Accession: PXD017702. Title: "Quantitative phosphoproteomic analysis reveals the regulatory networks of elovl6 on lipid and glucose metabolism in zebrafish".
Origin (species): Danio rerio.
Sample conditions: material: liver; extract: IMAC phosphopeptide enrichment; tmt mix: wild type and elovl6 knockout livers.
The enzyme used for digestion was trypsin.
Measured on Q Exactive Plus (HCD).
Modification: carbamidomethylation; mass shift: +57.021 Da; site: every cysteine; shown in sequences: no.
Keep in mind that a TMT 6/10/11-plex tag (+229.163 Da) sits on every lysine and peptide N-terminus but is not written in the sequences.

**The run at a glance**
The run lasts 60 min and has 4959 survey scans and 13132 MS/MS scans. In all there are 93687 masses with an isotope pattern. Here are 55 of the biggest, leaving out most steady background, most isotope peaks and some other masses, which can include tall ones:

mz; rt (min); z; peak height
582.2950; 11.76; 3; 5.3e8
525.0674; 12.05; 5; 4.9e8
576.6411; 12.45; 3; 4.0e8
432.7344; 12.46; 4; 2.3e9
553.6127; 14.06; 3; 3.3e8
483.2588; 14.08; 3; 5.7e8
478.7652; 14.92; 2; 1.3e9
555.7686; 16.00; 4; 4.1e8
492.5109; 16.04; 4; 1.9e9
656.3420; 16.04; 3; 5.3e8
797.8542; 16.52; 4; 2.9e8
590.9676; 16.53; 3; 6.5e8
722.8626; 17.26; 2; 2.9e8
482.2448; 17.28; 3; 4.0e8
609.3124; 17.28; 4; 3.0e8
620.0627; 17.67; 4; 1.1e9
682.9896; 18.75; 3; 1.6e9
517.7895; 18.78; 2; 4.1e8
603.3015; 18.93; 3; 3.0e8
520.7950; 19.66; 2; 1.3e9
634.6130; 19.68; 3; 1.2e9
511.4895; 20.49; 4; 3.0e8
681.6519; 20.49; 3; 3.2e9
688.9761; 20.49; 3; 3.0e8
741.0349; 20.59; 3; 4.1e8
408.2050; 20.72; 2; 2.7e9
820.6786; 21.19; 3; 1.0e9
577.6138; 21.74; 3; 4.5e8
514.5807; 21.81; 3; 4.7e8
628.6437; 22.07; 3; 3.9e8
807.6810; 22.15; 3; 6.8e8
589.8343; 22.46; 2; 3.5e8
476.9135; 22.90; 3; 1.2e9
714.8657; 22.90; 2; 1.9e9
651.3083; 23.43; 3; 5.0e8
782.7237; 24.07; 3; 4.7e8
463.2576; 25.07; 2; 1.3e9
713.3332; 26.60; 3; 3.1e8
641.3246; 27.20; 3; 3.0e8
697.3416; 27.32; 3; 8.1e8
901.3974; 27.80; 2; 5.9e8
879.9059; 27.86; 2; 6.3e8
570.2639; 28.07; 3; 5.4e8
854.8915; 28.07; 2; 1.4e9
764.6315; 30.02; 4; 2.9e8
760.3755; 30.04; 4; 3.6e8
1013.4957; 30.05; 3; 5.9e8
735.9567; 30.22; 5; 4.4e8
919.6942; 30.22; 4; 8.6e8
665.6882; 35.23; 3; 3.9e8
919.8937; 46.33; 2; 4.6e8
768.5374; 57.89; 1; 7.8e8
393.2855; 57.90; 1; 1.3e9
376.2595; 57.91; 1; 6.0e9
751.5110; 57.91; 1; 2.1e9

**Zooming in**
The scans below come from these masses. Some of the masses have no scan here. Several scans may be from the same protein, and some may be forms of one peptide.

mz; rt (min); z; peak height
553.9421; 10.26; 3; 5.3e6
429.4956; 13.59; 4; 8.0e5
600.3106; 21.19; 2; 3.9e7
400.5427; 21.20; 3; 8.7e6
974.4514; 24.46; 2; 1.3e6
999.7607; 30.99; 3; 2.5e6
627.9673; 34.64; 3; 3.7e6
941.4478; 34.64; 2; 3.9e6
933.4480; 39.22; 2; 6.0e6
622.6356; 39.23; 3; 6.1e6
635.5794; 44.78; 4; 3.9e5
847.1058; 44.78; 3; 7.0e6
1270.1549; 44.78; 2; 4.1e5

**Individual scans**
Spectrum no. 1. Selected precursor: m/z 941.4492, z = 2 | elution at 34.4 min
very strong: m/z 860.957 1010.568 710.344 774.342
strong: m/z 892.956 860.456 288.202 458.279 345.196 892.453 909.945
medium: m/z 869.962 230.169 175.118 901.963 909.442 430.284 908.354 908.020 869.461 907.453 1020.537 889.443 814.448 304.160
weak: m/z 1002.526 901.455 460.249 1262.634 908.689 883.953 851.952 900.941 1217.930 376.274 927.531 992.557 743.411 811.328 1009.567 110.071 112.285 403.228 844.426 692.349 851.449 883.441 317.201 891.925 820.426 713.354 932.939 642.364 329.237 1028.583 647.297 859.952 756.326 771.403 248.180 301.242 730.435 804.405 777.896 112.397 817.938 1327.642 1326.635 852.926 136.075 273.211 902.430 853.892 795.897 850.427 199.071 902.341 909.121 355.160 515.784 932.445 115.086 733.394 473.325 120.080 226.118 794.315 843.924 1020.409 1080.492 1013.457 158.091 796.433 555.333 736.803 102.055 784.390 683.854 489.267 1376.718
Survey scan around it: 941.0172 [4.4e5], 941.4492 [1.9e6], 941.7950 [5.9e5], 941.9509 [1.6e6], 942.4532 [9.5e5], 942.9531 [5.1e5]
Putative peptide: DLPSTALT(+79.97)PPM(+15.99)EER
Probability: 99%
Other contenders: none
What each peak is:
- imm E, 102.055
- y1-NH3, 158.091
- y1, 175.118
- whole tag, 230.169
- y2, 304.160
- a1, 317.201
- b1, 345.196
- a2, 430.284
- b2, 458.279
- b3, 555.333
- b4, 642.364
- y6-CH4SO, 710.344
- b5, 743.411
- y6-H2O, 756.326
- y6, 774.342
- b6-H2O, 796.433
- b6, 814.448
- precursor-H3PO4++, 892.453
- precursor-H3PO4++ isotope, 892.956
- precursor-CH4SO++, 909.442
- precursor-CH4SO++ isotope, 909.945
- b7, 927.531
- precursor-H2O++, 932.445
- precursor-H2O++ isotope, 932.939
- b8-H3PO4, 1010.568
- y12-H3PO4, 1326.635
- y12-H3PO4 isotope, 1327.642

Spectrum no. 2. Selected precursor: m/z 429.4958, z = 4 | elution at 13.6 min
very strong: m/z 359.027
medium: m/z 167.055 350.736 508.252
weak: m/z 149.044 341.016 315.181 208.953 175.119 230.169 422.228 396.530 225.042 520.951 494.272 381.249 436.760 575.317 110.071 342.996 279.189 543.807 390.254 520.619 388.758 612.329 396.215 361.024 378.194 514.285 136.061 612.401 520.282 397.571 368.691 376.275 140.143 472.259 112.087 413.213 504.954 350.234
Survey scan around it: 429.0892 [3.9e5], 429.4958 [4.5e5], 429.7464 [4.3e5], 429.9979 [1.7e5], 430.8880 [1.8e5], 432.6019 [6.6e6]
Putative peptide: RQDVDGDAPKR
Probability: 99%
Other contenders: none
What each peak is:
- imm R-NH3, 112.087
- y1, 175.119
- whole tag, 230.169
- b3++, 315.181
- y4++, 350.736
- b5++, 422.228
- y6++, 436.760
- y7++, 494.272
- b7++, 508.252
- b10+++, 514.285
- y8++, 543.807
- b3-NH3, 612.329
- y3-NH3, 612.401

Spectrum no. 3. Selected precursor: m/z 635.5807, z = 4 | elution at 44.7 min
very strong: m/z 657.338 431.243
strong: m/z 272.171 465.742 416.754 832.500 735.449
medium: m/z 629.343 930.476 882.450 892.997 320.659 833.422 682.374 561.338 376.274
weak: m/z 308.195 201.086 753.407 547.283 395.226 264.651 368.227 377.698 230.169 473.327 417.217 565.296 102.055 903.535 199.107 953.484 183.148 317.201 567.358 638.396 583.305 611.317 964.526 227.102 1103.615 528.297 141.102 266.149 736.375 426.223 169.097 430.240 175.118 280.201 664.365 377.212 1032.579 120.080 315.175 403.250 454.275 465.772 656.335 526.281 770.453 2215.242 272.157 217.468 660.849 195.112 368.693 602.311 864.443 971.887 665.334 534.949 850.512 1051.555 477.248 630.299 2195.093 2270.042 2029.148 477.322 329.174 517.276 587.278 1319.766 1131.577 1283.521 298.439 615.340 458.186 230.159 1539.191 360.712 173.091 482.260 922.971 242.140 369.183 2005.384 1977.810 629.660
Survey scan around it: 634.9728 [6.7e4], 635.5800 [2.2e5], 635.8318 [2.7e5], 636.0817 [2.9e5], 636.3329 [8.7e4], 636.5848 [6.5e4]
Putative peptide: SNPEPPISSTVAEAPPALLS(+79.97)PR
Probability: 99%
Other contenders: none
What each peak is:
- imm E, 102.055
- AP-CO internal, 141.102
- AP internal, 169.097
- AE-CO internal, 173.091
- y1, 175.118
- PP internal, 195.112
- PE-CO internal, 199.107
- AE internal, 201.086
- PE internal, 227.102
- whole tag, 230.169
- APP internal, 266.149
- TVA internal, 272.157
- y2, 272.171
- PPI internal, 308.195
- b1, 317.201
- y7-H3PO4++, 368.227
- y6++, 368.693
- PPIS internal, 395.226
- a2, 403.250
- y8-H3PO4++, 416.754
- y7++, 417.217
- b2, 431.243
- y4-H3PO4, 454.275
- y8++, 465.742
- PPISS internal, 482.260
- b3, 528.297
- y5-H3PO4, 567.358
- PPISST internal, 583.305
- a4, 629.343
- y6-H3PO4, 638.396
- b4, 657.338
- y5, 665.334
- y7-H3PO4, 735.449
- y6, 736.375
- y8-H3PO4, 832.500
- y7, 833.422
- y18-H3PO4++, 892.997
- y9-H3PO4, 903.535
- y8, 930.476
- b7, 964.526
- y10-H3PO4, 1032.579
- b8, 1051.555
- y11-H3PO4, 1103.615

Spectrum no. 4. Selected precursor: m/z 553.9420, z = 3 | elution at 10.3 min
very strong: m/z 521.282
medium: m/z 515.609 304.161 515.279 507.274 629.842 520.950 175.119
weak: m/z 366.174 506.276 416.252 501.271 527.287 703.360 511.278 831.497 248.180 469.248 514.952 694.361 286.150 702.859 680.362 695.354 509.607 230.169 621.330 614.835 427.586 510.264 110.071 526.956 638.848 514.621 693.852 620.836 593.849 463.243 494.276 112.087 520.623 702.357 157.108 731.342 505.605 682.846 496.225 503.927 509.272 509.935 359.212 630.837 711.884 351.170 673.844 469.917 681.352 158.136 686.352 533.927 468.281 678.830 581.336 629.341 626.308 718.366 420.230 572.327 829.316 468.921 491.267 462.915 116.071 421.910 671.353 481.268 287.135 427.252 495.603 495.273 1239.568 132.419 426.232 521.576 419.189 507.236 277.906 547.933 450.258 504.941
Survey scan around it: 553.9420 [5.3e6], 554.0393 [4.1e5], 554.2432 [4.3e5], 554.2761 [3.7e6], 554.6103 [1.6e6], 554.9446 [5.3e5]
Putative peptide: EKDSS(+79.97)RDER
Probability: 65%
Other contenders: EKDS(+79.97)SRDER (35%)
What each peak is (best match):
- imm R-NH3, 112.087
- y1-H2O, 157.108
- y1, 175.119
- whole tag, 230.169
- y2-H2O, 286.150
- y2-NH3, 287.135
- y2, 304.161
- b1, 359.212
- y6-H3PO4++, 366.174
- b3++, 416.252
- y3, 419.189
- b5-H3PO4++, 494.276
- precursor-H3PO4+++, 521.282
- precursor-H2O+++, 547.933
- b6-H3PO4++, 572.327
- b7-H3PO4++, 629.842
- b7++, 678.830
- b8-H3PO4++, 694.361
- y6-H3PO4, 731.342
- y6, 829.316
- b3, 831.497

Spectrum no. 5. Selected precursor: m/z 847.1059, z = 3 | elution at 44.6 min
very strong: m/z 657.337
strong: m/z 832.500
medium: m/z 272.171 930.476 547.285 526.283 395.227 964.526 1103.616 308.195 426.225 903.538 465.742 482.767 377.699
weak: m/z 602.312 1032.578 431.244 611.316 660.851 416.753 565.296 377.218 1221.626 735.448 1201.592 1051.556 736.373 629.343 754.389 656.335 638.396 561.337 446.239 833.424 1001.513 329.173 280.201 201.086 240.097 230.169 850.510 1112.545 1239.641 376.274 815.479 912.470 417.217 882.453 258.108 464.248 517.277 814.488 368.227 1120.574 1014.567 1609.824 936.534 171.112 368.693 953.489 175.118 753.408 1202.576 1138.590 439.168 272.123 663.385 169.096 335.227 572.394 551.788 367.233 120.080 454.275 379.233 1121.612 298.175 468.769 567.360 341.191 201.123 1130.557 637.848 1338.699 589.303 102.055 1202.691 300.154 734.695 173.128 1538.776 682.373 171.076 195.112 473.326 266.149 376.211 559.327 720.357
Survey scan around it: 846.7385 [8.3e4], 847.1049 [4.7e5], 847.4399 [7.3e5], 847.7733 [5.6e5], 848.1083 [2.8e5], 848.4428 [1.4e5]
The same neutral mass as scan 3, at another charge and at about the same time. Recurring here: that scan's y1, y2, y6, y6++, y7, y7++, y8 and y8++.
Putative peptide: SNPEPPISSTVAEAPPALLS(+79.97)PR
Probability: 99%
Other contenders: none
What each peak is:
- imm E, 102.055
- AP internal, 169.096
- VA internal, 171.112
- IS-CO internal, 173.128
- y1, 175.118
- PP internal, 195.112
- AE internal, 201.086
- IS internal, 201.123
- whole tag, 230.169
- APP internal, 266.149
- AEA internal, 272.123
- y2, 272.171
- PIS internal, 298.175
- VAE internal, 300.154
- PPI internal, 308.195
- y3-H3PO4, 341.191
- y7-H3PO4++, 368.227
- y6++, 368.693
- PPAL internal, 379.233
- PPIS internal, 395.227
- y8-H3PO4++, 416.753
- y7++, 417.217
- b2, 431.244
- y3, 439.168
- y4-H3PO4, 454.275
- y8++, 465.742
- y5-H3PO4, 567.360
- a4, 629.343
- y6-H3PO4, 638.396
- b4, 657.337
- y7-H3PO4, 735.448
- y6, 736.373
- b5, 754.389
- y8-H3PO4, 832.500
- y7, 833.424
- y9-H3PO4, 903.538
- y8-H2O, 912.470
- y8, 930.476
- a7, 936.534
- b7, 964.526
- y9, 1001.513
- y10-H3PO4, 1032.578
- b8, 1051.556
- y11-H3PO4, 1103.616
- y10-H2O, 1112.545
- b9-H2O, 1120.574
- y10, 1130.557
- b9, 1138.590
- y11, 1201.592
- y12-H3PO4, 1202.691
- b10-H2O, 1221.626
- b10, 1239.641
- b11, 1338.699
- b13, 1538.776
- b14, 1609.824

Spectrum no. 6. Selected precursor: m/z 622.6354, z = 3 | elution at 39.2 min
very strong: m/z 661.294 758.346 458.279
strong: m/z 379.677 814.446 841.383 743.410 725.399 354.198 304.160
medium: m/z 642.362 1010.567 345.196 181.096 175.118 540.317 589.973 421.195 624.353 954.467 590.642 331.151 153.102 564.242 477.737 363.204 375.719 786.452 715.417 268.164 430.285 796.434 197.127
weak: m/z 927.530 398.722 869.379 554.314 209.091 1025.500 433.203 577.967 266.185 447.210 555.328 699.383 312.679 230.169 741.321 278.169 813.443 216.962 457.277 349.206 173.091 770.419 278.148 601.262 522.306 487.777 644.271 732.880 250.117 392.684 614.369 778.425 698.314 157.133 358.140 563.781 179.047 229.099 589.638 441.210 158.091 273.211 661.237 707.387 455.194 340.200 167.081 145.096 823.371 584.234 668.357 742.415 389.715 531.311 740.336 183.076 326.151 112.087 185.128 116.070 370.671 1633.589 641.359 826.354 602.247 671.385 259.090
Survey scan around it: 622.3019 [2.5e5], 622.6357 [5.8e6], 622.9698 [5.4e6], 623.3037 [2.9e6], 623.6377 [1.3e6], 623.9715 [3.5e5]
Against scan 1, the neutral mass is about 16.00 Da lighter. Recurring here: that scan's b2, b3, b4, b5, b6, b7, y1 and y2. Shifted by that mass: scan 1's y6 to 758.346.
Putative peptide: DLPSTALT(+79.97)PPMEER
Probability: 99%
Other contenders: none
What each peak is:
- imm R-NH3, 112.087
- TA-CO internal, 145.096
- AL-CO internal, 157.133
- y1-NH3, 158.091
- TA internal, 173.091
- y1, 175.118
- AL internal, 185.128
- PM internal, 229.099
- whole tag, 230.169
- EE internal, 259.090
- y2, 304.160
- PPM internal, 326.151
- y5++, 331.151
- b1, 345.196
- PME internal, 358.140
- y6-H2O++, 370.671
- y6++, 379.677
- y7-H3PO4++, 421.195
- a2, 430.285
- y3, 433.203
- PPME internal, 455.194
- b2, 458.279
- y8-H3PO4++, 477.737
- b3, 555.328
- y10-H3PO4++, 563.781
- y4, 564.242
- PPMEE internal, 584.234
- precursor-H3PO4+++, 589.973
- a4, 614.369
- b4-H2O, 624.353
- b4, 642.362
- y5-NH3, 644.271
- y5, 661.294
- a5, 715.417
- b5-H2O, 725.399
- y6-H2O, 740.336
- y6-NH3, 741.321
- b5, 743.410
- y6, 758.346
- a6, 786.452
- b6-H2O, 796.434
- b6, 814.446
- y7-H3PO4, 841.383
- b7, 927.530
- y8-H3PO4, 954.467
- b8-H3PO4, 1010.567
- y9-H3PO4, 1025.500

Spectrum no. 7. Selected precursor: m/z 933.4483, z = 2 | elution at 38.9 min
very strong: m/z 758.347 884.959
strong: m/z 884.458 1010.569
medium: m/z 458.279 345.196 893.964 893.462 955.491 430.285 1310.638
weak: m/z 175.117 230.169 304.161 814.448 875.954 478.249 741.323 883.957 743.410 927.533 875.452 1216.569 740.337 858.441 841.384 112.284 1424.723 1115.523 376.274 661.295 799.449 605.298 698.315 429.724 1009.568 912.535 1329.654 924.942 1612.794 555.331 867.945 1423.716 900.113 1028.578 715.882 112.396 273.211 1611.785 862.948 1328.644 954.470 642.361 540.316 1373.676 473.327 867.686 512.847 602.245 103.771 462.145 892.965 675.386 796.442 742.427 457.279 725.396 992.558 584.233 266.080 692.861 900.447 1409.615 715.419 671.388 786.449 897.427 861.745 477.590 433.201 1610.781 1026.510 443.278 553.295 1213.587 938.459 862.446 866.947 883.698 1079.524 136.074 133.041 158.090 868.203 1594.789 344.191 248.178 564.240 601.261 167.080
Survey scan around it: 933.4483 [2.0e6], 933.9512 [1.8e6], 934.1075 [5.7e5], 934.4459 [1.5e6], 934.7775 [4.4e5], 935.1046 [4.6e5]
Same neutral mass as scan 6, in a different charge state and at about the same time. Recurring here: that scan's b6, b7, y1, y2, y3, y4, y5 and y6.
Putative peptide: DLPSTALT(+79.97)PPMEER
Probability: 99%
Other contenders: none
What each peak is:
- y1-NH3, 158.090
- y1, 175.117
- whole tag, 230.169
- y2, 304.161
- b1, 345.196
- a2, 430.285
- y3, 433.201
- b2, 458.279
- b3, 555.331
- y4, 564.240
- PPMEE internal, 584.233
- b4, 642.361
- y5, 661.295
- a5, 715.419
- b5-H2O, 725.396
- y6-H2O, 740.337
- y6-NH3, 741.323
- b5, 743.410
- y6, 758.347
- a6, 786.449
- b6-H2O, 796.442
- b6, 814.448
- y7-H3PO4, 841.384
- precursor-H3PO4++, 884.458
- precursor-H3PO4++ isotope, 884.959
- b7, 927.533
- y8-H3PO4, 954.470
- b8-H3PO4, 1010.569
- y11-H3PO4, 1213.587
- y12-H3PO4, 1310.638
- y13-H3PO4, 1423.716
- y13-H3PO4 isotope, 1424.723

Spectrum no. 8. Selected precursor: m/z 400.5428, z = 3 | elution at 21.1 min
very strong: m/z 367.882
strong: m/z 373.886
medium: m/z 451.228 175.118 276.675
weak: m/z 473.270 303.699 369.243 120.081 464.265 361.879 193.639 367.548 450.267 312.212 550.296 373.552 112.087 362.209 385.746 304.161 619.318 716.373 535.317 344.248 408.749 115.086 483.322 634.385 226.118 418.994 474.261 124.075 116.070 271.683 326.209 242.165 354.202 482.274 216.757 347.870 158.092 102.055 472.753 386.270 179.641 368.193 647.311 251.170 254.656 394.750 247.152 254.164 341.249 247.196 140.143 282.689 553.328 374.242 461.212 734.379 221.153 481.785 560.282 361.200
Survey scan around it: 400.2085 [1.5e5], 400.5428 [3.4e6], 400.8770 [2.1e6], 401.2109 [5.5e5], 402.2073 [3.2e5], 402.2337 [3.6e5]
Putative peptide: RPS(+79.97)VFER
Probability: 99%
Other contenders: none
What each peak is:
- imm E, 102.055
- imm R-NH3, 112.087
- imm F, 120.081
- y1-NH3, 158.092
- y1, 175.118
- b1++, 193.639
- y3++, 226.118
- b2++, 242.165
- b3-H3PO4++, 276.675
- y2, 304.161
- b4-H3PO4++, 326.209
- precursor-H3PO4+++, 367.882
- b1, 386.270
- y3, 451.228
- b6-H3PO4++, 464.265
- b2, 483.322
- y4, 550.296
- y5-H3PO4, 619.318
- y6-H3PO4, 716.373

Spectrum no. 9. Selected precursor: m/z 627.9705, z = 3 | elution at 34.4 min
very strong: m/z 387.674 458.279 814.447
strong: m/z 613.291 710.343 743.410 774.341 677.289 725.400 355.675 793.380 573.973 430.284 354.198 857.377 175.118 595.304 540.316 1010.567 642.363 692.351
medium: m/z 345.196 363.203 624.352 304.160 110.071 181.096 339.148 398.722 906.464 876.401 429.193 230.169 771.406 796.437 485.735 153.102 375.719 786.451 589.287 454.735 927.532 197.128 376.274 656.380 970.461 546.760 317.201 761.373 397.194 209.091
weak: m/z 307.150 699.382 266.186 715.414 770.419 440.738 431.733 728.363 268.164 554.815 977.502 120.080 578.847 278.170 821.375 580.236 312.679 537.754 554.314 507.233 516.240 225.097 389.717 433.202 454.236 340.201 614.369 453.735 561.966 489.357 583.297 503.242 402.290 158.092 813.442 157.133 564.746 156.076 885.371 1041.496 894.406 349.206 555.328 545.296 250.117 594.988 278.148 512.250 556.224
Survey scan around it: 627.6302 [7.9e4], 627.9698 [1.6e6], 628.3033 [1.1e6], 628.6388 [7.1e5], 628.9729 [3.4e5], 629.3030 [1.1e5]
The same neutral mass as scan 1, in a different charge state and at about the same time. Recurring here: that scan's b3, b4, b5, b6, b7, y1, y2 and y6.
Putative peptide: DLPSTALT(+79.97)PPM(+15.99)EER
Probability: 90%
Other contenders: none
What each peak is:
- y1-NH3, 158.092
- y1, 175.118
- whole tag, 230.169
- y2, 304.160
- y5-CH4SO++, 307.150
- a1, 317.201
- y5++, 339.148
- b1, 345.196
- y6-CH4SO++, 355.675
- y6++, 387.674
- y7-H3PO4++, 429.193
- a2, 430.284
- y3, 433.202
- b2, 458.279
- y8-H3PO4++, 485.735
- y4-CH4SO, 516.240
- b3, 555.328
- y4, 580.236
- precursor-H3PO4+++, 595.304
- y5-CH4SO, 613.291
- a4, 614.369
- b4-H2O, 624.352
- b4, 642.363
- y5, 677.289
- y6-CH4SO, 710.343
- a5, 715.414
- b5-H2O, 725.400
- b5, 743.410
- y6, 774.341
- a6, 786.451
- b6-H2O, 796.437
- b6, 814.447
- y7-H3PO4, 857.377
- b7, 927.532
- y8-H3PO4, 970.461
- b8-H3PO4, 1010.567
- y9-H3PO4, 1041.496

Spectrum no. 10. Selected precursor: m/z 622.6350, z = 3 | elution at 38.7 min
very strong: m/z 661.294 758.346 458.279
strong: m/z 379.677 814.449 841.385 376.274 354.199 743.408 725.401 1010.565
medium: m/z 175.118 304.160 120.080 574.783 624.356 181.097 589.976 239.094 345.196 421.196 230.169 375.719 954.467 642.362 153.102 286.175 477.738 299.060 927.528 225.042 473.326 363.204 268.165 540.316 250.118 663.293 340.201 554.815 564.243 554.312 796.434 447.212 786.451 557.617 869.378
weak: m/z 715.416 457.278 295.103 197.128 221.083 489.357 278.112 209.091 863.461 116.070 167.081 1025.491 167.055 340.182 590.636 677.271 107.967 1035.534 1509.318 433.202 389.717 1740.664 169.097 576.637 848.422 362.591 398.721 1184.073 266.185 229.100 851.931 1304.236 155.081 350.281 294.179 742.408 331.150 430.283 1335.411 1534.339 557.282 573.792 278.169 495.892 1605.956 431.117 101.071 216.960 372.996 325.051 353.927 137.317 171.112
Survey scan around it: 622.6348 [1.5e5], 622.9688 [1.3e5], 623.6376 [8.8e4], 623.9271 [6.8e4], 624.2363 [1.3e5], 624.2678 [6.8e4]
The same neutral mass as scan 7, at another charge and at about the same time. The peaks in common include scan 7's b6, b7, y1, y2, y3, y4, y5 and y6.
Putative peptide: DLPSTALT(+79.97)PPMEER
Probability: 99%
Other contenders: none
What each peak is:
- y1, 175.118
- PM internal, 229.100
- whole tag, 230.169
- TAL-H2O internal, 268.165
- TAL internal, 286.175
- LT(+79.97) internal, 295.103
- y2, 304.160
- y5++, 331.150
- b1, 345.196
- y6++, 379.677
- y7-H3PO4++, 421.196
- a2, 430.283
- y3, 433.202
- b2, 458.279
- y8-H3PO4++, 477.738
- y4, 564.243
- precursor-H3PO4+++, 589.976
- b4-H2O, 624.356
- b4, 642.362
- y5, 661.294
- a5, 715.416
- b5-H2O, 725.401
- b5, 743.408
- y6, 758.346
- a6, 786.451
- b6-H2O, 796.434
- b6, 814.449
- y7-H3PO4, 841.385
- b7, 927.528
- y8-H3PO4, 954.467
- b8-H3PO4, 1010.565

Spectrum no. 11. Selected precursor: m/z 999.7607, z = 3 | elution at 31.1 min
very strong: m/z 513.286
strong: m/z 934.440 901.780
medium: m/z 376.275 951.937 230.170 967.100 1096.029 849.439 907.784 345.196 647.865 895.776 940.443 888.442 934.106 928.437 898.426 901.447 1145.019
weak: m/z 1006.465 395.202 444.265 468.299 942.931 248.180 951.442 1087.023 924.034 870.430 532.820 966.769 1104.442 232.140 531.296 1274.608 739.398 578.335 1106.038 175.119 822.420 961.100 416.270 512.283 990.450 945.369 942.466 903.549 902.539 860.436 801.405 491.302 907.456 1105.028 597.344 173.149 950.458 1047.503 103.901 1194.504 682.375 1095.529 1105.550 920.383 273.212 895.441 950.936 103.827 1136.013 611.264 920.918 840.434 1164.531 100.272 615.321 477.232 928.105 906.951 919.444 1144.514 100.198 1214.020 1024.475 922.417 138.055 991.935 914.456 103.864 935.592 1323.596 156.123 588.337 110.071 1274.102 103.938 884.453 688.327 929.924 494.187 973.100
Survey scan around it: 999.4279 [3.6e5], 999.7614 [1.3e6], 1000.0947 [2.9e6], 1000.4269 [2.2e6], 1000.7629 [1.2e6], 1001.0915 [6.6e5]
Putative peptide: DVS(+79.97)PPDS(+79.97)DGYNS(+79.97)TEEKSDK
Probability: 85%
Other contenders: DVS(+79.97)PPDS(+79.97)DGYNST(+79.97)EEKSDK (15%)
What each peak is (best match):
- whole tag, 230.170
- b1, 345.196
- y1, 376.275
- a2, 416.270
- b2, 444.265
- y4++, 468.299
- y2, 491.302
- b3-H3PO4, 513.286
- y5++, 532.820
- y3, 578.335
- y6-H2O++, 588.337
- y6++, 597.344
- b3, 611.264
- y7++, 647.865
- y8-H3PO4++, 682.375
- y9-H3PO4++, 739.398
- b6-H3PO4, 822.420
- y11-H3PO4++, 849.439
- y11++, 898.426
- y12-H3PO4++, 906.951
- y12-H3PO4++ isotope, 907.456
- y4, 935.592
- precursor-H3PO4+++, 967.100
- y13-H3PO4++, 990.450
- b8-H3PO4, 1104.442
- y16-H3PO4++, 1145.019

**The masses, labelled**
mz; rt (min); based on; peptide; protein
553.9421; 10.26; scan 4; EKDSS(+79.97)RDER (site uncertain); zc3h13
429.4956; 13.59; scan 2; RQDVDGDAPKR; zc3h13
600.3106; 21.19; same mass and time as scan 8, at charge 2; RPS(+79.97)VFER; zc3h13
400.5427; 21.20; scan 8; RPS(+79.97)VFER; zc3h13
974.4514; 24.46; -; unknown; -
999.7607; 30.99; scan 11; DVS(+79.97)PPDS(+79.97)DGYNS(+79.97)TEEKSDK (site uncertain); zc3h13
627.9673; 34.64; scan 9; DLPSTALT(+79.97)PPM(+15.99)EER; zc3h13
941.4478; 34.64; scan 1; DLPSTALT(+79.97)PPM(+15.99)EER; zc3h13
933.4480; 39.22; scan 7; DLPSTALT(+79.97)PPMEER; zc3h13
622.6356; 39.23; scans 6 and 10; DLPSTALT(+79.97)PPMEER; zc3h13
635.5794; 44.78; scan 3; SNPEPPISSTVAEAPPALLS(+79.97)PR; zc3h13
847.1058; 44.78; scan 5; SNPEPPISSTVAEAPPALLS(+79.97)PR; zc3h13
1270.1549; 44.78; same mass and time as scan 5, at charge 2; SNPEPPISSTVAEAPPALLS(+79.97)PR; zc3h13

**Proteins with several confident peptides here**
- Scans 1, 2, 3, 4, 5, 6, 7, 8, 9, 10 and 11: 6 peptides of Zinc finger CCCH domain-containing protein 13 isoform X1 (zc3h13, A0AC58J6R4). These scans cover residues 29-35, 100-110, 521-529, 921-939, 1024-1037 and 1075-1096 of its 1760 residues.